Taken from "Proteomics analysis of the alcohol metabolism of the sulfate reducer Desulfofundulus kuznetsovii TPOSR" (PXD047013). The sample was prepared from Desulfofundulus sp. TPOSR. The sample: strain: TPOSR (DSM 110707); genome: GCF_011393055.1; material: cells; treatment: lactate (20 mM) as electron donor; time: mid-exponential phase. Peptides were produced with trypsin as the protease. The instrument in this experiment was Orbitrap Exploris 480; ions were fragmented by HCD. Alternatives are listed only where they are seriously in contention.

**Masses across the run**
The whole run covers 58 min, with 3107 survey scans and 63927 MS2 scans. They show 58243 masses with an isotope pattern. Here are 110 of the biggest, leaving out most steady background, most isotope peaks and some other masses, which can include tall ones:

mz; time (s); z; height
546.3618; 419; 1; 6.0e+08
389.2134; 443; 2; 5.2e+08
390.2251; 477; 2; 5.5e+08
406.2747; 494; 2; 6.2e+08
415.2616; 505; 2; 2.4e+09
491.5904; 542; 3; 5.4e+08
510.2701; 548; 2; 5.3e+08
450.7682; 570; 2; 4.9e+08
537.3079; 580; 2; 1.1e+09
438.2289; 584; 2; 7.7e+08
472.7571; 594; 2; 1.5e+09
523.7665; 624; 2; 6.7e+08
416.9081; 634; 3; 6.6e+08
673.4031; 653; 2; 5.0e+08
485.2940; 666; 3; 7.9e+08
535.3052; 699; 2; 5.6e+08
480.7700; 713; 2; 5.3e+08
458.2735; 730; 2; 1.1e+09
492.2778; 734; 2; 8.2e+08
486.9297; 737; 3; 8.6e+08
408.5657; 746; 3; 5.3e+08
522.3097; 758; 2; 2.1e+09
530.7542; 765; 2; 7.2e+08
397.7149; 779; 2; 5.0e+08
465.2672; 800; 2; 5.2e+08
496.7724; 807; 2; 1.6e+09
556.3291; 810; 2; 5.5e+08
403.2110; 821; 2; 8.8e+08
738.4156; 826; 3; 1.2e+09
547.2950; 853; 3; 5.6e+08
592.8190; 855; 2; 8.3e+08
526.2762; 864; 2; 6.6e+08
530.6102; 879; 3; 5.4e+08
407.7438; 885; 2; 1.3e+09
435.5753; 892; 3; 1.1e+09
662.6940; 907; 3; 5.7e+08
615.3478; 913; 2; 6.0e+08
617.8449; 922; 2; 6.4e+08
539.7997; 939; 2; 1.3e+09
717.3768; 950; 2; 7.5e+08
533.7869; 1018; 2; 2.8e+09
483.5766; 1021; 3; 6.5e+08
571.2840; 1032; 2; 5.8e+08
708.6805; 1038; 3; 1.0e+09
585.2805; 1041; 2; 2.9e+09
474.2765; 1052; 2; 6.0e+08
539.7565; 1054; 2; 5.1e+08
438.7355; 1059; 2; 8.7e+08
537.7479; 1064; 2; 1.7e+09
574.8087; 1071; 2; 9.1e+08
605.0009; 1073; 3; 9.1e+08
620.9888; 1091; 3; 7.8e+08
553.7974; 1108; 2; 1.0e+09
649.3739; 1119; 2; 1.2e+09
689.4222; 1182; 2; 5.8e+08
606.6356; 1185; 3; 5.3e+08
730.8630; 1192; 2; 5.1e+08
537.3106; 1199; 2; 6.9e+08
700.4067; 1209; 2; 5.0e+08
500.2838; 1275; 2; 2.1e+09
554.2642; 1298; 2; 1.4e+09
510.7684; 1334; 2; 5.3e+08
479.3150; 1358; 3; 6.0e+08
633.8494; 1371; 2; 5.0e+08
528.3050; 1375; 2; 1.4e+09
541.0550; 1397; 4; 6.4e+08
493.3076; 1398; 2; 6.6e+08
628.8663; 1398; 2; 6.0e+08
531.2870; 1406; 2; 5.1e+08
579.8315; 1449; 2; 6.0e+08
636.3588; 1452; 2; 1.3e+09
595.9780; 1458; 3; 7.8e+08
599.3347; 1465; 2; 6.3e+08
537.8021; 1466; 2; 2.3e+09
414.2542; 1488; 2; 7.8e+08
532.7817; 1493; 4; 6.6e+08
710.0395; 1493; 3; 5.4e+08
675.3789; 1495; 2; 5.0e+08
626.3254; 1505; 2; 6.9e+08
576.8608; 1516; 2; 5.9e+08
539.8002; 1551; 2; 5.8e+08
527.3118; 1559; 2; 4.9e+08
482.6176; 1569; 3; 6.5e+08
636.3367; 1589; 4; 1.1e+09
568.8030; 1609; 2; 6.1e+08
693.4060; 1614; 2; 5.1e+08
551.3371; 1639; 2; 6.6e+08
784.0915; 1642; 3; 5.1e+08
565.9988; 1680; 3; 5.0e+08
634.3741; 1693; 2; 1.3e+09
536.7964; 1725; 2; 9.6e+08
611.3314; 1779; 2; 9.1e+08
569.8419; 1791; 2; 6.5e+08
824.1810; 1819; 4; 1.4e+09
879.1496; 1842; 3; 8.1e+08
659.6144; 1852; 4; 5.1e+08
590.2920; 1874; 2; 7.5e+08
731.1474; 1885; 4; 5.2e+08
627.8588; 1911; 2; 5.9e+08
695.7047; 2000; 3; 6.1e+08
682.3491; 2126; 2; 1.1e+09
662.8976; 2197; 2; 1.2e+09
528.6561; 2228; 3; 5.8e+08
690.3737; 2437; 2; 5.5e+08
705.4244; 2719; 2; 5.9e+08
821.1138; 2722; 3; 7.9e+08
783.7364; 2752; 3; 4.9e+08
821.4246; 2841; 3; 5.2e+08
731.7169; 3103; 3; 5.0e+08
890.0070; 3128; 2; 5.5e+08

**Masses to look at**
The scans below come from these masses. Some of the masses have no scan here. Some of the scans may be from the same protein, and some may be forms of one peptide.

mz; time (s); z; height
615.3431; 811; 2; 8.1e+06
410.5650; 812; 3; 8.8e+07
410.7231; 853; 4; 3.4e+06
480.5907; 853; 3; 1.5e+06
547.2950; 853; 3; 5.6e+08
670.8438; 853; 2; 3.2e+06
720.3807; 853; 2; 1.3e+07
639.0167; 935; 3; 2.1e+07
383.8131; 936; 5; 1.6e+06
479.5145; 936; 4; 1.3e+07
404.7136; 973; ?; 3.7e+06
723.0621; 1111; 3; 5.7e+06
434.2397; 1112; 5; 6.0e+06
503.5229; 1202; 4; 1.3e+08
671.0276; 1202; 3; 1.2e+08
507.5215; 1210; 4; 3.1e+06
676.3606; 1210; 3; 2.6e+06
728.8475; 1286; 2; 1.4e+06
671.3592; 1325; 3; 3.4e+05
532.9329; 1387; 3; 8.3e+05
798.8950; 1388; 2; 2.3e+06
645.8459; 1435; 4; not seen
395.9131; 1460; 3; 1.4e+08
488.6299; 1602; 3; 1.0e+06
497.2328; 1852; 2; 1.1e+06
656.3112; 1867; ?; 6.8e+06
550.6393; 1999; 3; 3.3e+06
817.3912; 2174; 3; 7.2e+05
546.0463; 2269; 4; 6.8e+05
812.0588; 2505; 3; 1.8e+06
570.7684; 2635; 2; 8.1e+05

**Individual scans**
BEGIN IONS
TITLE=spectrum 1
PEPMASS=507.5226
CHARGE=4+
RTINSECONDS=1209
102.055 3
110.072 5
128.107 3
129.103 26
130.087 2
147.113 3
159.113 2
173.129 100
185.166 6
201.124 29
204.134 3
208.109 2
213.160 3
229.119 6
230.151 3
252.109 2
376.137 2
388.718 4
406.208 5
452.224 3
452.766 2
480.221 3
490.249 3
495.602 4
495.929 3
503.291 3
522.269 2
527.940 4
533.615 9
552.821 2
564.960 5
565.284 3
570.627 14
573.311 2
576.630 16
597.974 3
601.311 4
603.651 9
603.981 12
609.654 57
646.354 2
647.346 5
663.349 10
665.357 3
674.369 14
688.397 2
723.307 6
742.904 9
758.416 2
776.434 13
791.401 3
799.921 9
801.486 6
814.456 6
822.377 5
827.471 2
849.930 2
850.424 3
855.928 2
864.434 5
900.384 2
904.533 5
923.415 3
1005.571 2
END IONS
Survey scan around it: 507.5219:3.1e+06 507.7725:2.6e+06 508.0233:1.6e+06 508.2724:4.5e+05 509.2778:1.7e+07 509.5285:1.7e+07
Interpretation: SLVENHGGEVTKLEKW[+15.9949]GK
Certainty: 0.90
Source protein: Small ribosomal subunit protein bS6 (rpsF, A0A1M6D3X8, Desulfofundulus thermosubterraneus)
Peaks accounted for: 102.06: Imm-E | 110.07: Imm-H | 129.10: y(1)-18 | 130.09: y(1)-17 | 147.11: y(1) | 173.13: a(2) | 185.17: LV-28 internal | 201.12: b(2) | 204.13: y(2) | 213.16: LV internal | 229.12: VE internal | 230.15: TK internal | 252.11: NH internal | 388.72: y(6)^2 | 406.21: y(3) | 452.77: y(7)^2 | 480.22: VENH internal | 495.60: y(13)^3 | 503.29: y(8)^2 | 533.62: y(14)^3 | 552.82: y(9)^2 | 576.63: y(15)^3 | 609.65: y(16)^3 | 647.35: y(17)^3 | 663.35: y(5) | 665.36: y(12)-18^2 | 674.37: y(12)^2 | 742.90: y(13)^2 | 758.42: y(6)-18 | 776.43: y(6) | 791.40: y(14)-17^2 | 799.92: y(14)^2 | 855.93: y(15)-17^2 | 864.43: y(15)^2 | 904.53: y(7) | 923.42: b(9) | 1005.57: y(8)

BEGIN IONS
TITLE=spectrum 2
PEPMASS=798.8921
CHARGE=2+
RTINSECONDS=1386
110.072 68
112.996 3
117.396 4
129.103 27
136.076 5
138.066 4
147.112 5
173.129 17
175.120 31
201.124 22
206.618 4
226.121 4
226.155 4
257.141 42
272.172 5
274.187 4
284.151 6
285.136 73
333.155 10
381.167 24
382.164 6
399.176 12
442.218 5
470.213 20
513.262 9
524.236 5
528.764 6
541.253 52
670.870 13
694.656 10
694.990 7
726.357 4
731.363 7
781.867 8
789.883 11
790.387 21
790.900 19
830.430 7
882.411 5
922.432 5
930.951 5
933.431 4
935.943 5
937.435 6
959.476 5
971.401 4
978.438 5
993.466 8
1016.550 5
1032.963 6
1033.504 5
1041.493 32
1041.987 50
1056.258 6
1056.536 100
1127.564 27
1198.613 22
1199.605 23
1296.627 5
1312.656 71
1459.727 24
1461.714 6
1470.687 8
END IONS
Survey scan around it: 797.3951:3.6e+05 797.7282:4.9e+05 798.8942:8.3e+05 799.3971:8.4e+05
Interpretation: HFNAAPEVAQELDR
Certainty: 0.99
Source protein: Small ribosomal subunit protein bS6 (rpsF, A0A1M6D3X8, Desulfofundulus thermosubterraneus)
Peaks accounted for: 110.07: Imm-H | 175.12: y(1) | 257.14: a(2) | 285.14: b(2) | 333.16: FNA internal | 381.17: b(3)-18 | 399.18: b(3) | 442.22: a(4) | 470.21: b(4) | 528.76: y(9)^2 | 541.25: b(5) | 731.36: y(6) | 789.88: precursor-18^2 | 790.39: precursor-17^2 | 830.43: y(7) | 937.44: b(9) | 959.48: y(8) | 1056.54: y(9) | 1127.56: y(10) | 1198.61: y(11) | 1312.66: y(12) | 1459.73: y(13)

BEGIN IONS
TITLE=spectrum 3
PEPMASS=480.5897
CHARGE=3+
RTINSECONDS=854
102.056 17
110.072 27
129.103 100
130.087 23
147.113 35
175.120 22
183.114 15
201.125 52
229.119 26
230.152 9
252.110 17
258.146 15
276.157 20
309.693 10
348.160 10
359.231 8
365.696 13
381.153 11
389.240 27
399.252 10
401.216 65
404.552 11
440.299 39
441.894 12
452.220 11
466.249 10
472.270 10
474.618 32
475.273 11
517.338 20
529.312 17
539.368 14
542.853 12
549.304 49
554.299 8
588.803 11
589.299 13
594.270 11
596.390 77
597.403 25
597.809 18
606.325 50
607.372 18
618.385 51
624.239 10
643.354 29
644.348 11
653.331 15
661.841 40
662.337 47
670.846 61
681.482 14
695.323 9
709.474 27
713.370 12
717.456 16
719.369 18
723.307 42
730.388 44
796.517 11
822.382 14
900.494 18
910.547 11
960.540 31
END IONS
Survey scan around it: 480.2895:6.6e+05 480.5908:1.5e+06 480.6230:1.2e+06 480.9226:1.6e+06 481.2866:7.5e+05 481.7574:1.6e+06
Interpretation: VENHGGEVTKLEK
Certainty: 0.99
Source protein: Small ribosomal subunit protein bS6 (rpsF, A0A1M6D3X8, Desulfofundulus thermosubterraneus)
Peaks accounted for: 102.06: Imm-E | 110.07: Imm-H | 129.10: y(1)-18 | 130.09: y(1)-17 | 147.11: y(1) | 201.13: a(2) | 229.12: b(2) | 230.15: TK internal | 252.11: NH internal | 258.15: y(2)-18 | 276.16: y(2) | 309.69: y(5)^2 | 359.23: y(6)^2 | 381.15: ENH internal | 389.24: y(3) | 404.55: y(11)^3 | 517.34: y(4) | 549.30: y(10)^2 | 594.27: b(6) | 597.81: y(11)-17^2 | 606.33: y(11)^2 | 618.39: y(5) | 661.84: y(12)-18^2 | 662.34: y(12)-17^2 | 670.85: y(12)^2 | 717.46: y(6) | 723.31: b(7) | 822.38: b(8) | 960.54: y(9)

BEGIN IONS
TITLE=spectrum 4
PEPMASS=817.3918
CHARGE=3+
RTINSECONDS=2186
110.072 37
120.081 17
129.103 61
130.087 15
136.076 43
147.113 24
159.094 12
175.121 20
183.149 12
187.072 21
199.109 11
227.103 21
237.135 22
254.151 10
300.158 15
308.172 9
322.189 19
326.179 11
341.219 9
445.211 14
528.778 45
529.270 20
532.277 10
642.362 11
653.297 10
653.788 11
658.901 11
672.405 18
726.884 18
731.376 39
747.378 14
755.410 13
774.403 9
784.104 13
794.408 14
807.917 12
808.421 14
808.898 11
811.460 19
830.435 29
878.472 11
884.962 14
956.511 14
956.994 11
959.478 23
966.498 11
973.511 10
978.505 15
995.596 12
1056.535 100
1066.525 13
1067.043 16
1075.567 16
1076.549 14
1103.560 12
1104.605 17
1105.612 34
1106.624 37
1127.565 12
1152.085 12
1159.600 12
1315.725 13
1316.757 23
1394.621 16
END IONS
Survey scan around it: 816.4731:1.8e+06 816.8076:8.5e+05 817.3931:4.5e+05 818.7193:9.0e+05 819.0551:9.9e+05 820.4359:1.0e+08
Interpretation: EGLYM[+15.9949]IMHFNAAPEVAQELDR
Certainty: 0.45
Other contenders: EGLYMIM[+15.9949]HFNAAPEVAQELDR (confidence 0.45)
Source protein: Small ribosomal subunit protein bS6 (rpsF, A0A1M6D3X8, Desulfofundulus thermosubterraneus)
Peaks accounted for under the best match: 110.07: Imm-H | 120.08: Imm-F | 136.08: Imm-Y | 175.12: y(1) | 187.07: b(2) | 300.16: b(3) | 445.21: b(4)-18 | 528.78: y(9)^2 | 532.28: y(4) | 653.30: b(11)-18^2 | 653.79: b(11)-17^2 | 731.38: y(6) | 830.44: y(7) | 959.48: y(8) | 1056.54: y(9) | 1127.57: y(10) | 1394.62: b(12)

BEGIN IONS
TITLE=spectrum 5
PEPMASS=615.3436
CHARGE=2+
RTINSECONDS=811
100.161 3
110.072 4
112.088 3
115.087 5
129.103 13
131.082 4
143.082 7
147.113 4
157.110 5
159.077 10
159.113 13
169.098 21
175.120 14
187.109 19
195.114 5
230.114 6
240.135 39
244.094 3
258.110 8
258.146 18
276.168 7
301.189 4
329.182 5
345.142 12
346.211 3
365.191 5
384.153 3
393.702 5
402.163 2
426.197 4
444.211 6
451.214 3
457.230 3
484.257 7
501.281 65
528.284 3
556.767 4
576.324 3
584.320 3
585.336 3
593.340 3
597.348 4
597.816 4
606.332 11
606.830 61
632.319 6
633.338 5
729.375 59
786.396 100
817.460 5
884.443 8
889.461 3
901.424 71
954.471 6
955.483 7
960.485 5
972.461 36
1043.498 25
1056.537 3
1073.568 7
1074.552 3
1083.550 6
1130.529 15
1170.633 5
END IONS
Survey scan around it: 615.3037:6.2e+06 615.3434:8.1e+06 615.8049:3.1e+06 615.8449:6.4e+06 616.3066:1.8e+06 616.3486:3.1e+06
Interpretation: RLAYEIAHTR
Certainty: 0.99
Source protein: Small ribosomal subunit protein bS6 (rpsF, A0A1M6D3X8, Desulfofundulus thermosubterraneus)
Peaks accounted for: 110.07: Imm-H | 112.09: Imm-R-17 | 157.11: y(1)-18 | 175.12: y(1) | 276.17: y(2) | 484.26: y(4) | 528.28: b(9)^2 | 597.35: y(5) | 606.33: precursor-18^2 | 606.83: precursor-17^2 | 633.34: b(5) | 817.46: b(7) | 889.46: y(7) | 960.49: y(8) | 1056.54: y(9)-17 | 1073.57: y(9)

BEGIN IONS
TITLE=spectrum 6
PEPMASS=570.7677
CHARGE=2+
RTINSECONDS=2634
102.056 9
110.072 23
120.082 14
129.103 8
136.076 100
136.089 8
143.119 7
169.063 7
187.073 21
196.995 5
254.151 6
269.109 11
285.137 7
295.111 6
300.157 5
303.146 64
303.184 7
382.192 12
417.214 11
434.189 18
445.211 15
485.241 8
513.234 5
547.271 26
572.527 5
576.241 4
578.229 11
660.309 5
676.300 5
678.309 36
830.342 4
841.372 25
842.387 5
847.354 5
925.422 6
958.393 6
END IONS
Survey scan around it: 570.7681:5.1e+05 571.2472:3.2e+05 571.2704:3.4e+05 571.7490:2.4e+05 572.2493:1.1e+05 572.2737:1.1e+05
Interpretation: EGLYMIMHF
Certainty: 0.99
Source protein: Small ribosomal subunit protein bS6 (rpsF, A0A1M6D3X8, Desulfofundulus thermosubterraneus)
Peaks accounted for: 102.06: a(1) | 110.07: Imm-H | 120.08: Imm-F | 136.08: Imm-Y | 169.06: b(2)-18 | 187.07: b(2) | 269.11: MH internal | 285.14: y(2)-18 | 295.11: YM internal | 300.16: b(3) | 303.15: y(2) | 382.19: IMH internal | 434.19: y(3) | 445.21: b(4)-18 | 513.23: MIMH internal | 547.27: y(4) | 576.24: b(5)-18 | 678.31: y(5) | 841.37: y(6)

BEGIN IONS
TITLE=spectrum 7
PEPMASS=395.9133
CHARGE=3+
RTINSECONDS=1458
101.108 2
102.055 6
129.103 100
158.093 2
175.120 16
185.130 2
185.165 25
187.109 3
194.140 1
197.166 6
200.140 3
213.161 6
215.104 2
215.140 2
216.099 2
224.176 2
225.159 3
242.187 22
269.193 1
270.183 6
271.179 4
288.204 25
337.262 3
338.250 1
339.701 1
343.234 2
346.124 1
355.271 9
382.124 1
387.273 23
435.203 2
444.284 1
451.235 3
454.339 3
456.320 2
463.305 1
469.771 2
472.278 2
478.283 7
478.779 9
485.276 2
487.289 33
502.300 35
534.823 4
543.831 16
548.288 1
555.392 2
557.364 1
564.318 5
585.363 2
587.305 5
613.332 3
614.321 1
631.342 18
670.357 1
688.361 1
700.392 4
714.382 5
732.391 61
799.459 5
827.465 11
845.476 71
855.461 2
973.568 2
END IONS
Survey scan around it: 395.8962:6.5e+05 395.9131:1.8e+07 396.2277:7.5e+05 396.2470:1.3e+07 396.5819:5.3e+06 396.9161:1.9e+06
Interpretation: VLKITEDVLR
Certainty: 0.99
Source protein: Small ribosomal subunit protein bS6 (rpsF, A0A1M6D3X8, Desulfofundulus thermosubterraneus)
Peaks accounted for: 101.11: Imm-K | 102.06: Imm-E | 158.09: y(1)-17 | 175.12: y(1) | 185.17: a(2) | 187.11: DV-28 internal | 194.14: y(3)^2 | 213.16: b(2) | 215.10: DV internal | 215.14: IT internal | 242.19: LK internal | 269.19: b(5)-18^2 | 271.18: y(2)-17 | 288.20: y(2) | 343.23: KIT internal | 346.12: TED internal | 355.27: LKI internal | 387.27: y(3) | 454.34: b(4) | 456.32: LKIT internal | 472.28: KITE internal | 478.28: y(8)-18^2 | 478.78: y(8)-17^2 | 485.28: y(4)-17 | 487.29: y(8)^2 | 502.30: y(4) | 534.82: y(9)-18^2 | 543.83: y(9)^2 | 555.39: b(5) | 613.33: y(5)-18 | 614.32: y(5)-17 | 631.34: y(5) | 714.38: y(6)-18 | 732.39: y(6) | 799.46: b(7) | 827.47: y(7)-18 | 845.48: y(7) | 973.57: y(8)

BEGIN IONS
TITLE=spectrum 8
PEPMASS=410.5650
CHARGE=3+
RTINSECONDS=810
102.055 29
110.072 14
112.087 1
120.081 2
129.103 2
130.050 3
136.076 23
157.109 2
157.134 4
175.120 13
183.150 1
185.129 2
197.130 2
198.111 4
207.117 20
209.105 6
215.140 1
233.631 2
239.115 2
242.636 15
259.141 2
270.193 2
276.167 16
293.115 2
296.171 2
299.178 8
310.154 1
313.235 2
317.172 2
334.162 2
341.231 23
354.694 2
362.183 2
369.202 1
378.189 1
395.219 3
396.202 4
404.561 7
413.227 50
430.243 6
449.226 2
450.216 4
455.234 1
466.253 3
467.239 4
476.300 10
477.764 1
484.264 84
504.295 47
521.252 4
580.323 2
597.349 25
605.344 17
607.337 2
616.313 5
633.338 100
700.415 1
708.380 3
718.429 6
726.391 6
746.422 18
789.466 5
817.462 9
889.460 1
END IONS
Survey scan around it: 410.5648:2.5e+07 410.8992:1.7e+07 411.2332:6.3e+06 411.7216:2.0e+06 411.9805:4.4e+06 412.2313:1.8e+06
The same neutral mass as scan 5, at another charge and at about the same time. Recurring here: scan 5's b(5), b(7), y(1), y(2), y(4), y(5) and y(7).
Interpretation: RLAYEIAHTR
Certainty: 0.99
Source protein: Small ribosomal subunit protein bS6 (rpsF, A0A1M6D3X8, Desulfofundulus thermosubterraneus)
Peaks accounted for: 102.06: Imm-E | 110.07: Imm-H | 112.09: Imm-R-17 | 136.08: Imm-Y | 157.11: y(1)-18 | 157.13: LA-28 internal | 175.12: y(1) | 185.13: LA internal | 198.11: y(3)-18^2 | 207.12: y(3)^2 | 209.11: AH internal | 233.63: y(4)-18^2 | 239.12: HT internal | 242.64: y(4)^2 | 259.14: y(2)-17 | 270.19: b(2) | 276.17: y(2) | 293.12: YE internal | 299.18: y(5)^2 | 310.15: AHT internal | 313.24: a(3) | 317.17: b(5)^2 | 341.23: b(3) | 354.69: y(6)-18^2 | 395.22: y(3)-18 | 396.20: y(3)-17 | 404.56: precursor-18^3 | 413.23: y(3) | 466.25: y(4)-18 | 467.24: y(4)-17 | 476.30: a(4) | 477.76: b(8)^2 | 484.26: y(4) | 504.30: b(4) | 580.32: y(5)-17 | 597.35: y(5) | 605.34: a(5) | 616.31: b(5)-17 | 633.34: b(5) | 708.38: y(6)-18 | 718.43: a(6) | 726.39: y(6) | 746.42: b(6) | 789.47: a(7) | 817.46: b(7) | 889.46: y(7)

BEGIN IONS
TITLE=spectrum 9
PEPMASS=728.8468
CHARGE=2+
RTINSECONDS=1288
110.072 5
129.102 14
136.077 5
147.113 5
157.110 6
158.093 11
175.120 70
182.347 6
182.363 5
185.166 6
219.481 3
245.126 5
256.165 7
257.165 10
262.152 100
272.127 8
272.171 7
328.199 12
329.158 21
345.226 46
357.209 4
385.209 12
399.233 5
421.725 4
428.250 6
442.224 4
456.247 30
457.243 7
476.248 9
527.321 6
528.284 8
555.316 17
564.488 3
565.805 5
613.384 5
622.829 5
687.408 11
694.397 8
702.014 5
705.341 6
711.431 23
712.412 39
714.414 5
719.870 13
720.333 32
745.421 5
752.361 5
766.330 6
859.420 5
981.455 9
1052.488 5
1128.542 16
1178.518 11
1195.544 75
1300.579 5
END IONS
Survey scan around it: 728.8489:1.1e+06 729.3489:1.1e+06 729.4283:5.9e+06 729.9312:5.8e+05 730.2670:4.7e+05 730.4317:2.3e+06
Interpretation: RGDYVNFEVDSR
Certainty: 0.99
Source protein: S-layer homology domain-containing protein (SAMN02745219_02941, A0A1M6KQ64, Desulfofundulus thermosubterraneus)
Peaks accounted for: 136.08: Imm-Y | 157.11: y(1)-18 | 158.09: y(1)-17 | 175.12: y(1) | 245.13: y(2)-17 | 262.15: y(2) | 329.16: b(3) | 476.25: y(4) | 705.34: b(6) | 720.33: precursor-17^2 | 752.36: y(6) | 981.46: b(8) | 1128.54: y(9) | 1178.52: b(10)-17 | 1195.54: b(10) | 1300.58: y(11)

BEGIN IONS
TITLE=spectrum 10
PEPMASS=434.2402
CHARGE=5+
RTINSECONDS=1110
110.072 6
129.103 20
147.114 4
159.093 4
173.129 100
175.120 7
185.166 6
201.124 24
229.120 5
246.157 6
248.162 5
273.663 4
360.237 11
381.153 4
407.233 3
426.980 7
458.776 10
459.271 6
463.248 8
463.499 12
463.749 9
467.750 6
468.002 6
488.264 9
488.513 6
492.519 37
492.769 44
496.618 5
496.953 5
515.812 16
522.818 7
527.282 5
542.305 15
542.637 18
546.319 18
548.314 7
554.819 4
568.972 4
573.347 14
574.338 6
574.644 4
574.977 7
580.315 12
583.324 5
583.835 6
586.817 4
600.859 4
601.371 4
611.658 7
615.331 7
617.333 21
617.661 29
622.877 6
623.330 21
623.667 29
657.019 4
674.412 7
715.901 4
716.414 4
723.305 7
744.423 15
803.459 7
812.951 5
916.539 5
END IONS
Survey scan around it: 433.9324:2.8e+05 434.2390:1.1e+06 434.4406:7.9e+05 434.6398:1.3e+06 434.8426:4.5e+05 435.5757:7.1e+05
Relative to scan 1, this peptide measures about 140.10 Da heavier. Recurring here: that scan's b(2). Shifted by that mass, divided by the ion's charge: that scan's y(3) to 546.32 (y(4) here), y(5) to 803.46 (y(6) here), y(6) to 916.54 (y(7) here), y(6)^2 to 458.78 (y(7)^2 here), y(7)^2 to 522.82 (y(8)^2 here).
Interpretation: SLVENHGGEVTKLEKWGKR
Certainty: 0.99
Source protein: Small ribosomal subunit protein bS6 (rpsF, A0A1M6D3X8, Desulfofundulus thermosubterraneus)
Peaks accounted for: 110.07: Imm-H | 159.09: Imm-W | 173.13: a(2) | 175.12: y(1) | 201.12: b(2) | 229.12: VE internal | 273.66: y(4)^2 | 360.24: y(3) | 381.15: ENH internal | 458.78: y(7)^2 | 496.62: y(13)^3 | 496.95: y(13)^3+i | 522.82: y(8)^2 | 542.31: y(14)^3 | 542.64: y(14)^3+i | 546.32: y(4) | 573.35: y(9)^2 | 580.32: y(15)^3 | 622.88: y(10)^2 | 623.33: y(16)^3 | 623.67: y(16)^3+i | 674.41: y(5) | 715.90: y(12)^2 | 744.42: y(13)^2 | 803.46: y(6) | 812.95: y(14)^2 | 916.54: y(7)

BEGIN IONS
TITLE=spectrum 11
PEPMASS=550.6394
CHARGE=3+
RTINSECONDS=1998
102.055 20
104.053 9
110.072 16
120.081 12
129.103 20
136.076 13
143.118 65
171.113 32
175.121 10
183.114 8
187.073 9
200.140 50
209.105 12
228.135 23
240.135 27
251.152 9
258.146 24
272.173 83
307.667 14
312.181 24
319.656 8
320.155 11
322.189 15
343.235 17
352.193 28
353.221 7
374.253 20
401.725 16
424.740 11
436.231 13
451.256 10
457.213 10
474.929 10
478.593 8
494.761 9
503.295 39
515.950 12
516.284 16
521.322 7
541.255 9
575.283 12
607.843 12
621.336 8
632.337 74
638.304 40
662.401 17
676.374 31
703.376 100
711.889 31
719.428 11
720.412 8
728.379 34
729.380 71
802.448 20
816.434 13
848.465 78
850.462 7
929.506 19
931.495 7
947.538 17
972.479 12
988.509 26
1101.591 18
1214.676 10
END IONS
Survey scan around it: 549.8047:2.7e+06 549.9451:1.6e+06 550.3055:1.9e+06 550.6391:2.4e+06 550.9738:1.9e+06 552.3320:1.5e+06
Interpretation: NLAHLIGEVAEEARK
Certainty: 0.99
Source protein: Methyl-accepting chemotaxis protein (SAMN02745219_00167, A0A1M6AJZ8, Desulfofundulus thermosubterraneus)
Peaks accounted for: 102.06: Imm-E | 110.07: Imm-H | 129.10: y(1)-18 | 143.12: IG-28 internal | 171.11: IG internal | 187.07: GE internal | 200.14: a(2) | 209.11: AH internal | 228.14: b(2) | 251.15: HL internal | 307.67: y(5)-18^2 | 322.19: LAH internal | 352.19: y(6)^2 | 374.25: y(3) | 401.73: y(7)^2 | 424.74: b(8)^2 | 436.23: b(4) | 474.93: y(13)^3 | 494.76: y(9)^2 | 503.30: y(4) | 607.84: y(11)^2 | 632.34: y(5) | 662.40: b(6) | 676.37: y(12)^2 | 703.38: y(6) | 711.89: y(13)^2 | 719.43: b(7) | 802.45: y(7) | 848.47: b(8) | 931.50: y(8) | 947.54: b(9) | 988.51: y(9) | 1101.59: y(10) | 1214.68: y(11)

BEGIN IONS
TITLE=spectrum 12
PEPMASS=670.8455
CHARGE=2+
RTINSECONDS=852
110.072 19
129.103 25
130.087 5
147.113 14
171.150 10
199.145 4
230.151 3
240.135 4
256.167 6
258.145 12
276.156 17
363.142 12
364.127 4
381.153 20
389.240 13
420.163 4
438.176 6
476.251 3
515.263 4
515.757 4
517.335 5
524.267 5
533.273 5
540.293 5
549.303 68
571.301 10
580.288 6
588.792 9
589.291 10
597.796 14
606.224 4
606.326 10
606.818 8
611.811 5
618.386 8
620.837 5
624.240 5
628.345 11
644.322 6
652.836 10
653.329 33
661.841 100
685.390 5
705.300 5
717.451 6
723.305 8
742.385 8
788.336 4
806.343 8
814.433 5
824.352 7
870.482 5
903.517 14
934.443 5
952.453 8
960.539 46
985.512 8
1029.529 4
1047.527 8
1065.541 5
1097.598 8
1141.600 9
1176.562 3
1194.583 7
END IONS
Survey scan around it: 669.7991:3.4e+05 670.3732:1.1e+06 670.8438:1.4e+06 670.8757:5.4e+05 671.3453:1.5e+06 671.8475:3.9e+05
Relative to scan 3, the neutral mass is about 99.07 Da lighter. The two peak together, so the shorter may have broken off the longer in the ion source. Shared peaks include scan 3's y(2), y(3), y(4), y(5), y(6), y(9), y(10)^2 and y(11)^2. Moved by the same mass: scan 3's b(7) to 624.24 (b(6) here), b(8) to 723.31 (b(7) here).
Interpretation: ENHGGEVTKLEK
Certainty: 0.99
Source protein: Small ribosomal subunit protein bS6 (rpsF, A0A1M6D3X8, Desulfofundulus thermosubterraneus)
Peaks accounted for: 110.07: Imm-H | 129.10: y(1)-18 | 130.09: y(1)-17 | 147.11: y(1) | 230.15: TK internal | 258.15: y(2)-18 | 276.16: y(2) | 363.14: b(3)-18 | 364.13: b(3)-17 | 381.15: b(3) | 389.24: y(3) | 420.16: b(4)-18 | 438.18: b(4) | 517.34: y(4) | 524.27: b(10)-18^2 | 533.27: b(10)^2 | 540.29: y(10)-18^2 | 549.30: y(10)^2 | 588.79: b(11)-18^2 | 589.29: b(11)-18^2+i | 597.80: b(11)^2 | 606.22: b(6)-18 | 606.33: y(11)^2 | 618.39: y(5) | 624.24: b(6) | 661.84: precursor-18^2 | 705.30: b(7)-18 | 717.45: y(6) | 723.31: b(7) | 806.34: b(8)-18 | 824.35: b(8) | 903.52: y(8) | 934.44: b(9)-18 | 952.45: b(9) | 960.54: y(9) | 1047.53: b(10)-18 | 1065.54: b(10) | 1097.60: y(10) | 1176.56: b(11)-18 | 1194.58: b(11)

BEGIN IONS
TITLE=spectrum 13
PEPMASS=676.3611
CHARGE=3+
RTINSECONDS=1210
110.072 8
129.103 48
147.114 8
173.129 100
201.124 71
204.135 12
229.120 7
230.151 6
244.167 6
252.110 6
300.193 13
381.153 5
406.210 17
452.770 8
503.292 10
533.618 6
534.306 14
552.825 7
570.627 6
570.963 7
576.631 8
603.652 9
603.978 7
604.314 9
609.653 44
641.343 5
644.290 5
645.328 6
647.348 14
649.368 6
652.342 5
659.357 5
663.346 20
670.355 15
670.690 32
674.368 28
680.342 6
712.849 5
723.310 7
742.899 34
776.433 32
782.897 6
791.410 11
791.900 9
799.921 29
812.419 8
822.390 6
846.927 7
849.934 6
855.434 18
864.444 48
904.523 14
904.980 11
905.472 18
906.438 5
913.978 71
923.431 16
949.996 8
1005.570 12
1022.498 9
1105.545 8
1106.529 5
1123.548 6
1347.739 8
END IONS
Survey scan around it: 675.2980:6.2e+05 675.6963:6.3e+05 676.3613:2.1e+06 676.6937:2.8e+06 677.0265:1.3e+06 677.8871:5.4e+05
Same neutral mass as scan 1, at another charge and at about the same time. Recurring here: scan 1's y(9)^2, y(12)^2, y(13)^2, y(14)^2, y(15)^2, y(15)^3, y(16)^3 and y(17)^3.
Interpretation: SLVENHGGEVTKLEKW[+15.9949]GK
Certainty: 0.90
Source protein: Small ribosomal subunit protein bS6 (rpsF, A0A1M6D3X8, Desulfofundulus thermosubterraneus)
Peaks accounted for: 110.07: Imm-H | 129.10: y(1)-18 | 147.11: y(1) | 173.13: a(2) | 201.12: b(2) | 204.14: y(2) | 229.12: VE internal | 230.15: TK internal | 252.11: NH internal | 300.19: b(3) | 381.15: ENH internal | 406.21: y(3) | 452.77: y(7)^2 | 503.29: y(8)^2 | 534.31: y(4) | 552.83: y(9)^2 | 576.63: y(15)^3 | 609.65: y(16)^3 | 645.33: y(5)-18 | 647.35: y(17)^3 | 652.34: a(6) | 663.35: y(5) | 670.36: precursor-18^3 | 670.69: precursor-17^3 | 674.37: y(12)^2 | 680.34: b(6) | 742.90: y(13)^2 | 776.43: y(6) | 791.41: y(14)-17^2 | 799.92: y(14)^2 | 855.43: y(15)-18^2 | 864.44: y(15)^2 | 904.52: y(7) | 904.98: y(16)-18^2 | 905.47: y(16)-17^2 | 913.98: y(16)^2 | 923.43: b(9) | 1005.57: y(8) | 1022.50: b(10) | 1105.55: b(11)-18 | 1106.53: b(11)-17 | 1123.55: b(11) | 1347.74: y(12)

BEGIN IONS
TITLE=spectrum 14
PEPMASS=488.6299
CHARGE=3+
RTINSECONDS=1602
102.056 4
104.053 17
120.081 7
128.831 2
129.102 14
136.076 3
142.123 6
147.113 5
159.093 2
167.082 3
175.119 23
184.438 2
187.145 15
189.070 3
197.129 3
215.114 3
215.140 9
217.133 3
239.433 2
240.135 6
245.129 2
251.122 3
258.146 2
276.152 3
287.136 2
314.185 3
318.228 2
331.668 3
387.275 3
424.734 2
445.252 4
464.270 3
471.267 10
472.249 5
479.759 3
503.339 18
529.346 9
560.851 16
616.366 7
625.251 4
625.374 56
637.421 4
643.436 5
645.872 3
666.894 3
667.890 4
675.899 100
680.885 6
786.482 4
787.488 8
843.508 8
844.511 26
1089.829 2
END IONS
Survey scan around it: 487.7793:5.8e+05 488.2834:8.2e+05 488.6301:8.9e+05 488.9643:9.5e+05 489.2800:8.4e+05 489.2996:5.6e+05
Interpretation: ITEDVLRHIIVR
Certainty: 0.99
Source protein: Small ribosomal subunit protein bS6 (rpsF, A0A1M6D3X8, Desulfofundulus thermosubterraneus)
Peaks accounted for: 102.06: Imm-E | 175.12: y(1) | 187.15: a(2) | 197.13: b(2)-18 | 215.14: b(2) | 387.28: y(3) | 503.34: y(8)^2 | 560.85: y(9)^2 | 616.37: y(10)-18^2 | 625.37: y(10)^2 | 637.42: y(5) | 666.89: y(11)-18^2 | 675.90: y(11)^2

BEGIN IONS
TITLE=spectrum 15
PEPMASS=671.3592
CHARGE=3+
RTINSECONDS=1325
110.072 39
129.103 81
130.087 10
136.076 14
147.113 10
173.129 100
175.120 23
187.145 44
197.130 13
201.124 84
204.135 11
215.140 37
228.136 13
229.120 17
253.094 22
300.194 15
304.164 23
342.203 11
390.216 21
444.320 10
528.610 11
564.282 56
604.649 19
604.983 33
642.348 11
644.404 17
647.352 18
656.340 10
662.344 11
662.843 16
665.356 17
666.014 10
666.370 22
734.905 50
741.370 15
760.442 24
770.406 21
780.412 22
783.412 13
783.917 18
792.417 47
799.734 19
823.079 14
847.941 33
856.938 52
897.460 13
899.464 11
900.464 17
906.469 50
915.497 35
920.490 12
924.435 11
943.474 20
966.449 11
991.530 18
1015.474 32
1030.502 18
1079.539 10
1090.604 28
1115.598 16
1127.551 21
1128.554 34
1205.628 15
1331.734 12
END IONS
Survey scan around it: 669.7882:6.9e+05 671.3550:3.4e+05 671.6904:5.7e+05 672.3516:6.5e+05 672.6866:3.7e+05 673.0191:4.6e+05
Relative to scan 1, the neutral mass is about 15.01 Da lighter. The peaks in common include scan 1's b(2), y(1) and y(2). Moved by the same mass, divided by the ion's charge: scan 1's y(14)^2 to 792.42, y(15)^2 to 856.94, y(16)^3 to 604.65, y(17)^3 to 642.35.
Interpretation: SLVEN[+0.9840]HGGEVTKLEKWGK
Certainty: 0.99
Source protein: Small ribosomal subunit protein bS6 (rpsF, A0A1M6D3X8, Desulfofundulus thermosubterraneus)
Peaks accounted for: 110.07: Imm-H | 129.10: y(1)-18 | 130.09: y(1)-17 | 147.11: y(1) | 173.13: a(2) | 201.12: b(2) | 204.14: y(2) | 229.12: VE internal | 253.09: N[+0.9840]H internal | 300.19: b(3) | 342.20: LVE internal | 390.22: y(3) | 604.65: y(16)^3 | 604.98: y(16)^3+i | 642.35: y(17)^3 | 647.35: y(5) | 665.36: precursor-18^3 | 666.37: y(12)^2 | 734.91: y(13)^2 | 760.44: y(6) | 783.41: y(14)-18^2 | 783.92: y(14)-18^2+i | 792.42: y(14)^2 | 847.94: y(15)-18^2 | 856.94: y(15)^2 | 897.46: y(16)-18^2 | 906.47: y(16)^2 | 1331.73: y(12)

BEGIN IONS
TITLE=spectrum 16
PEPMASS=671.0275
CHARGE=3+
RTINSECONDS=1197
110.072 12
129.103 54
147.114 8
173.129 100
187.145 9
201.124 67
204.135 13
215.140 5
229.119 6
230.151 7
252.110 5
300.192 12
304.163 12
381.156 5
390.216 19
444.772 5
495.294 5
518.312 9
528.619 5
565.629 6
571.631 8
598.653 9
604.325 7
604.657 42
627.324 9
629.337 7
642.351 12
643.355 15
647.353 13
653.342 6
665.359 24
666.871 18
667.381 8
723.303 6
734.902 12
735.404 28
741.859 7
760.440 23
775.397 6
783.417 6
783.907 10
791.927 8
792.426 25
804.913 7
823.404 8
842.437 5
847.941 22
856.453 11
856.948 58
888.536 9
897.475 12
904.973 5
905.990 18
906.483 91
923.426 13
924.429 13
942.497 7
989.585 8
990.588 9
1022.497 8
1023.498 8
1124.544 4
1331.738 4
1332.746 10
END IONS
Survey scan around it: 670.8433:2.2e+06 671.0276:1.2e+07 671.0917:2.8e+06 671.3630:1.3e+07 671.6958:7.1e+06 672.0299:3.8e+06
Relative to scan 15, this peptide measures about 1.00 Da lighter. Recurring here: that scan's b(3), y(1), y(2), y(3), y(5), y(6), y(12) and y(13)^2. Shifted by that mass, divided by the ion's charge: that scan's y(14)^2 to 791.93, y(15)^2 to 856.45, y(16)^3 to 604.33.
Interpretation: SLVENHGGEVTKLEKWGK
Certainty: 0.99
Source protein: Small ribosomal subunit protein bS6 (rpsF, A0A1M6D3X8, Desulfofundulus thermosubterraneus)
Peaks accounted for: 110.07: Imm-H | 129.10: y(1)-18 | 147.11: y(1) | 173.13: a(2) | 201.12: b(2) | 204.14: y(2) | 229.12: VE internal | 230.15: TK internal | 252.11: NH internal | 300.19: b(3) | 381.16: ENH internal | 390.22: y(3) | 444.77: y(7)^2 | 495.29: y(8)^2 | 518.31: y(4) | 604.33: y(16)^3 | 647.35: y(5) | 665.36: precursor-17^3 | 734.90: y(13)^2 | 760.44: y(6) | 783.42: y(14)-17^2 | 791.93: y(14)^2 | 847.94: y(15)-17^2 | 856.45: y(15)^2 | 888.54: y(7) | 897.48: y(16)-17^2 | 923.43: b(9) | 924.43: b(9)+i | 989.59: y(8) | 990.59: y(8)+i | 1022.50: b(10) | 1023.50: b(10)+i | 1331.74: y(12)

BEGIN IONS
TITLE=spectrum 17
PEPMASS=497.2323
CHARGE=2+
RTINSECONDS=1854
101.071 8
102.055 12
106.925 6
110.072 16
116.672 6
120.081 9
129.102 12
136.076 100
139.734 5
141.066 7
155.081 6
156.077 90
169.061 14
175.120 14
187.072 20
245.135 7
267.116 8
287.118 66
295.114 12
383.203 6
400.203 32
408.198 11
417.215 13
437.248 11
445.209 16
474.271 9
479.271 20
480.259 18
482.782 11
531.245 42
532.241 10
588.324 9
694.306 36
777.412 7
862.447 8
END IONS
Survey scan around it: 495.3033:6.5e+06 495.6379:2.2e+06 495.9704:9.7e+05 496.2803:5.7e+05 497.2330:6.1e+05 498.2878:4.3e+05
Against scan 6, this peptide measures about 147.07 Da lighter. The peaks in common include scan 6's b(2). Shifted by that mass: that scan's y(2) to 156.08 (y(1) here), y(3) to 287.12 (y(2) here), y(4) to 400.20 (y(3) here), y(5) to 531.25 (y(4) here), y(6) to 694.31 (y(5) here).
Interpretation: EGLYMIMH
Certainty: 0.99
Source protein: Small ribosomal subunit protein bS6 (rpsF, A0A1M6D3X8, Desulfofundulus thermosubterraneus)
Peaks accounted for: 102.06: a(1) | 110.07: Imm-H | 136.08: Imm-Y | 156.08: y(1) | 169.06: b(2)-18 | 187.07: b(2) | 245.14: MI internal | 267.12: YM-28 internal | 287.12: y(2) | 295.11: YM internal | 400.20: y(3) | 408.20: LYM internal | 445.21: b(4)-18 | 531.25: y(4) | 694.31: y(5)

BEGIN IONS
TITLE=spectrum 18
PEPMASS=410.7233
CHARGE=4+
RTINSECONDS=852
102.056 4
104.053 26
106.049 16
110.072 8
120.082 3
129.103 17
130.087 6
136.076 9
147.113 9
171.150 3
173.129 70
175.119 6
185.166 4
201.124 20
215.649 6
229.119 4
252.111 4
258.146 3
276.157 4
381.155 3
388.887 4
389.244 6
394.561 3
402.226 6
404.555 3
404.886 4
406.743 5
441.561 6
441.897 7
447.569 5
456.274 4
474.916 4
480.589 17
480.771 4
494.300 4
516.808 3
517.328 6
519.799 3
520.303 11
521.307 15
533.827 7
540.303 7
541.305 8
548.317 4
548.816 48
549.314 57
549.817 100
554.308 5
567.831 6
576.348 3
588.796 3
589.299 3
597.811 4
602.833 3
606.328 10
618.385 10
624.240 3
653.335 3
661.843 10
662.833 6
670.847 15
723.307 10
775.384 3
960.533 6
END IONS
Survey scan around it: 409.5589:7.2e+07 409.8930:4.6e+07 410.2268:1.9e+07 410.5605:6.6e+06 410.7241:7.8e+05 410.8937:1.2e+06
Against scan 3, the neutral mass is about 200.12 Da heavier. The two peak together, so the shorter may have broken off the longer in the ion source. Shared peaks include that scan's y(2), y(3), y(4), y(5), y(9), y(11)^2, y(11)^3 and y(12)^2.
Interpretation: SLVENHGGEVTKLEK
Certainty: 0.99
Source protein: Small ribosomal subunit protein bS6 (rpsF, A0A1M6D3X8, Desulfofundulus thermosubterraneus)
Peaks accounted for: 102.06: Imm-E | 110.07: Imm-H | 129.10: y(1)-18 | 130.09: y(1)-17 | 147.11: y(1) | 173.13: a(2) | 201.12: b(2) | 252.11: HGG internal | 258.15: y(2)-18 | 276.16: y(2) | 381.16: ENH internal | 389.24: y(3) | 404.56: y(11)^3 | 404.89: y(11)^3+i | 447.57: y(12)^3 | 480.59: y(13)^3 | 480.77: y(9)^2 | 517.33: y(4) | 540.30: y(10)-18^2 | 597.81: y(11)-17^2 | 606.33: y(11)^2 | 618.39: y(5) | 661.84: y(12)-18^2 | 670.85: y(12)^2 | 960.53: y(9)

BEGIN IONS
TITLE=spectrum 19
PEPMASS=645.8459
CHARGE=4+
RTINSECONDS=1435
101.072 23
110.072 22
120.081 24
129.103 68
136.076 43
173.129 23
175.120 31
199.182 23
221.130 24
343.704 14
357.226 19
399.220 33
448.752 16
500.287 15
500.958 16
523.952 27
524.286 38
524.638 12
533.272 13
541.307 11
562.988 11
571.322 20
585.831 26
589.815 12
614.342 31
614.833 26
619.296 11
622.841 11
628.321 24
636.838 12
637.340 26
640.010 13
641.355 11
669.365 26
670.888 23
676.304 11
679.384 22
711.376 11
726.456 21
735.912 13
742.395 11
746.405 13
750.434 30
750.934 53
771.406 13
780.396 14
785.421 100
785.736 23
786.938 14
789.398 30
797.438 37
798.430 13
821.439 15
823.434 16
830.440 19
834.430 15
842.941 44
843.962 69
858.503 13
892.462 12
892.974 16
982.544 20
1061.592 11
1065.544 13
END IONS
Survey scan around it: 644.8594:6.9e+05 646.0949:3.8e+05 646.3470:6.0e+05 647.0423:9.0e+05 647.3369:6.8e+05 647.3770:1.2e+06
Interpretation: SLRPSQQVDPDLYVHVVEKNEK
Certainty: 0.90
Source protein: Vinylacetyl-CoA delta-isomerase (SAMN02745219_00673, A0A1M6CH06, Desulfofundulus thermosubterraneus)
Peaks accounted for: 101.07: Imm-Q | 110.07: Imm-H | 129.10: y(1)-18 | 136.08: Imm-Y | 173.13: a(2) | 357.23: b(3) | 399.22: b(7)^2 | 448.75: b(8)^2 | 500.29: y(4)-18 | 523.95: y(13)^3 | 524.29: b(5)-17 | 541.31: b(5) | 622.84: y(10)^2 | 641.36: precursor-18^4 | 669.37: b(6) | 679.38: y(11)^2 | 746.41: y(6) | 780.40: b(7)-17 | 785.42: y(13)^2 | 797.44: b(7) | 834.43: y(14)-17^2 | 842.94: y(14)^2 | 892.46: y(15)^2 | 982.54: y(8)

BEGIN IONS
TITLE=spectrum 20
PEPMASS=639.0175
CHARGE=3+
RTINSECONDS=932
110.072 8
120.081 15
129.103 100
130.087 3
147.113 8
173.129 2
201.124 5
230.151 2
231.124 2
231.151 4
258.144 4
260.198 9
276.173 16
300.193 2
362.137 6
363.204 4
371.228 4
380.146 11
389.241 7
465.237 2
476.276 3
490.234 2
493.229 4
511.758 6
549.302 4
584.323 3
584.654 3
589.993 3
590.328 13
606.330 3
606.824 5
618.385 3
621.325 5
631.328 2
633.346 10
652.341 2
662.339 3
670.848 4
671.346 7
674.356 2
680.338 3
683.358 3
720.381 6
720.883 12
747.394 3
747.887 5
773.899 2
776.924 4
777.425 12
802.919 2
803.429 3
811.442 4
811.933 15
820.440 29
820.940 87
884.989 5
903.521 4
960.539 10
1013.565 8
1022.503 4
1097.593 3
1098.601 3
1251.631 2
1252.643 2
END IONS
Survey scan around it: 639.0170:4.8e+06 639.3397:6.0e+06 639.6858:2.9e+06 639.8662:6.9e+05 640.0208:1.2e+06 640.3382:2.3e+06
Against scan 18, this peptide measures about 275.17 Da heavier. Recurring here: scan 18's y(1), y(3), y(5), y(9), y(11)^2 and y(12)^2.
Interpretation: FKSLVENHGGEVTKLEK
Certainty: 0.99
Source protein: Small ribosomal subunit protein bS6 (rpsF, A0A1M6D3X8, Desulfofundulus thermosubterraneus)
Peaks accounted for: 110.07: Imm-H | 120.08: Imm-F | 129.10: y(1)-18 | 130.09: y(1)-17 | 147.11: y(1) | 258.14: y(2)-18 | 276.17: b(2) | 300.19: SLV internal | 363.20: b(3) | 371.23: y(3)-18 | 389.24: y(3) | 549.30: y(10)^2 | 589.99: y(16)^3 | 606.33: y(11)^2 | 618.39: y(5) | 633.35: precursor-17^3 | 662.34: y(12)-17^2 | 670.85: y(12)^2 | 720.38: y(13)^2 | 776.92: y(14)^2 | 811.44: b(15)-18^2 | 811.93: b(15)-17^2 | 820.44: b(15)^2 | 903.52: y(8) | 960.54: y(9) | 1097.59: y(10) | 1098.60: y(10)+i

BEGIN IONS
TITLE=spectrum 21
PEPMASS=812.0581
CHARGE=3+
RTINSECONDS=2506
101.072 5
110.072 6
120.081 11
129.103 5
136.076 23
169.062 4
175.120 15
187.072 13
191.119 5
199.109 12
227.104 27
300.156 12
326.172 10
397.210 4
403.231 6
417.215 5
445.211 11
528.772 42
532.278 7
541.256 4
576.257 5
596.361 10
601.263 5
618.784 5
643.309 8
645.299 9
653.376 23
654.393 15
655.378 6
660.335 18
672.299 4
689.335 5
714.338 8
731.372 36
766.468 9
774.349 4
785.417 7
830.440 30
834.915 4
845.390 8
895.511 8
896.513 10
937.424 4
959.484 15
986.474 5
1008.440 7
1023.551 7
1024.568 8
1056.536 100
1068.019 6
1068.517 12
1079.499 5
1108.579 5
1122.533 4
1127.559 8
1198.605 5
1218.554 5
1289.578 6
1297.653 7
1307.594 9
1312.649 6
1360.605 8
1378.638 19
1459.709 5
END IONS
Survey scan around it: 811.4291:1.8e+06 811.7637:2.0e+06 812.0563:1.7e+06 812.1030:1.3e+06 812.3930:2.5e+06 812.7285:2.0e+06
Relative to scan 2, this peptide measures about 837.38 Da heavier. Shared peaks include that scan's y(7), y(8), y(9), y(9)^2, y(10), y(11), y(12) and y(13). Shifted by that mass: scan 2's b(4) to 1307.59 (b(11) here), b(5) to 1378.64 (b(12) here).
Interpretation: EGLYMIMHFNAAPEVAQELDR
Certainty: 0.99
Source protein: Small ribosomal subunit protein bS6 (rpsF, A0A1M6D3X8, Desulfofundulus thermosubterraneus)
Peaks accounted for: 101.07: Imm-Q | 110.07: Imm-H | 120.08: Imm-F | 136.08: Imm-Y | 169.06: b(2)-18 | 175.12: y(1) | 187.07: b(2) | 199.11: PE-28 internal | 227.10: PE internal | 300.16: b(3) | 326.17: PEV internal | 397.21: APEV internal | 403.23: y(3) | 445.21: b(4)-18 | 528.77: y(9)^2 | 532.28: y(4) | 576.26: b(5)-18 | 618.78: b(10)^2 | 643.31: y(5)-17 | 645.30: b(11)-18^2 | 660.34: y(5) | 689.34: b(6)-18 | 714.34: y(6)-17 | 731.37: y(6) | 830.44: y(7) | 959.48: y(8) | 986.47: y(17)^2 | 1056.54: y(9) | 1068.02: y(18)^2 | 1068.52: y(18)^2+i | 1127.56: y(10) | 1198.61: y(11) | 1218.55: b(10)-18 | 1289.58: b(11)-18 | 1307.59: b(11) | 1312.65: y(12) | 1360.61: b(12)-18 | 1378.64: b(12) | 1459.71: y(13)

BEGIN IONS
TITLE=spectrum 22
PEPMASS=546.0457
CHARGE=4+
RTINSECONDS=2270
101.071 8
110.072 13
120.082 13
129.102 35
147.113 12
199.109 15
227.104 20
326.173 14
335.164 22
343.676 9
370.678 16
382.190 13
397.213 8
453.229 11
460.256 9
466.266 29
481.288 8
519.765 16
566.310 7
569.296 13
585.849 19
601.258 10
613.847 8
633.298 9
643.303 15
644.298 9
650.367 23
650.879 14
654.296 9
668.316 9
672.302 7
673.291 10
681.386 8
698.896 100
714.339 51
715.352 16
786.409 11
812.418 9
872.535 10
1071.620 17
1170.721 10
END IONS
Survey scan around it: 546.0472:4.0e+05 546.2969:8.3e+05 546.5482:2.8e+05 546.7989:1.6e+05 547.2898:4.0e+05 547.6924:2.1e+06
Interpretation: IMHFNAAPEVAQELDRVLK
Certainty: 0.99
Source protein: Small ribosomal subunit protein bS6 (rpsF, A0A1M6D3X8, Desulfofundulus thermosubterraneus)
Peaks accounted for: 101.07: Imm-Q | 110.07: Imm-H | 120.08: Imm-F | 129.10: y(1)-18 | 147.11: y(1) | 199.11: PE-28 internal | 227.10: PE internal | 326.17: PEV internal | 382.19: b(3) | 466.27: y(12)^3 | 585.85: y(10)^2 | 643.30: b(5) | 650.37: y(11)^2 | 698.90: y(12)^2 | 714.34: b(6) | 872.54: y(7) | 1071.62: y(9)

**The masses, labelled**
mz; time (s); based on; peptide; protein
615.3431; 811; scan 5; RLAYEIAHTR; rpsF
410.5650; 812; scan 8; RLAYEIAHTR; rpsF
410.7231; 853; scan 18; SLVENHGGEVTKLEK; rpsF
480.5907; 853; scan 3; VENHGGEVTKLEK; rpsF
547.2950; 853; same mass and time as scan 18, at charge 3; SLVENHGGEVTKLEK; rpsF
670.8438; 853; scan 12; ENHGGEVTKLEK; rpsF
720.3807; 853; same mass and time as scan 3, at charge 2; VENHGGEVTKLEK; rpsF
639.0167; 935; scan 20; FKSLVENHGGEVTKLEK; rpsF
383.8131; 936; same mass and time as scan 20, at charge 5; FKSLVENHGGEVTKLEK; rpsF
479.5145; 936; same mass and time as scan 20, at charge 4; FKSLVENHGGEVTKLEK; rpsF
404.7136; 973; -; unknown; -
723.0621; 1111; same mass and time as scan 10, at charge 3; SLVENHGGEVTKLEKWGKR; rpsF
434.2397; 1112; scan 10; SLVENHGGEVTKLEKWGKR; rpsF
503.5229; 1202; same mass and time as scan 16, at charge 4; SLVENHGGEVTKLEKWGK; rpsF
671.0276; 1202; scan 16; SLVENHGGEVTKLEKWGK; rpsF
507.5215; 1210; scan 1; SLVENHGGEVTKLEKW[+15.9949]GK; rpsF
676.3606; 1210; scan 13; SLVENHGGEVTKLEKW[+15.9949]GK; rpsF
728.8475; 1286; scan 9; RGDYVNFEVDSR; S-layer homology domain-containing protein (A0A1M6KQ64)
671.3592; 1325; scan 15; SLVEN[+0.9840]HGGEVTKLEKWGK; rpsF
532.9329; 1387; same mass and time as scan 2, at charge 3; HFNAAPEVAQELDR; rpsF
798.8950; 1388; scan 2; HFNAAPEVAQELDR; rpsF
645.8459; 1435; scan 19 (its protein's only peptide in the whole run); SLRPSQQVDPDLYVHVVEKNEK; Vinylacetyl-CoA delta-isomerase (A0A1M6CH06) (rests on one peptide)
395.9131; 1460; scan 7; VLKITEDVLR; rpsF
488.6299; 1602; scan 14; ITEDVLRHIIVR; rpsF
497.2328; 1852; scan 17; EGLYMIMH; rpsF
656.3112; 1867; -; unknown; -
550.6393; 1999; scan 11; NLAHLIGEVAEEARK; Methyl-accepting chemotaxis protein (A0A1M6AJZ8)
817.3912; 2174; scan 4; EGLYM[+15.9949]IMHFNAAPEVAQELDR (site uncertain); rpsF
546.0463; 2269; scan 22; IMHFNAAPEVAQELDRVLK; rpsF
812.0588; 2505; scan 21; EGLYMIMHFNAAPEVAQELDR; rpsF
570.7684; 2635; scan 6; EGLYMIMHF; rpsF

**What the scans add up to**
- Scans 1, 2, 3, 4, 5, 6, 7, 8, 10, 12, 13, 14, 15, 16, 17, 18, 20, 21 and 22: 14 peptides of Small ribosomal subunit protein bS6 (rpsF, A0A1M6D3X8, Desulfofundulus thermosubterraneus). These scans cover residues 26-92 of its 95 residues.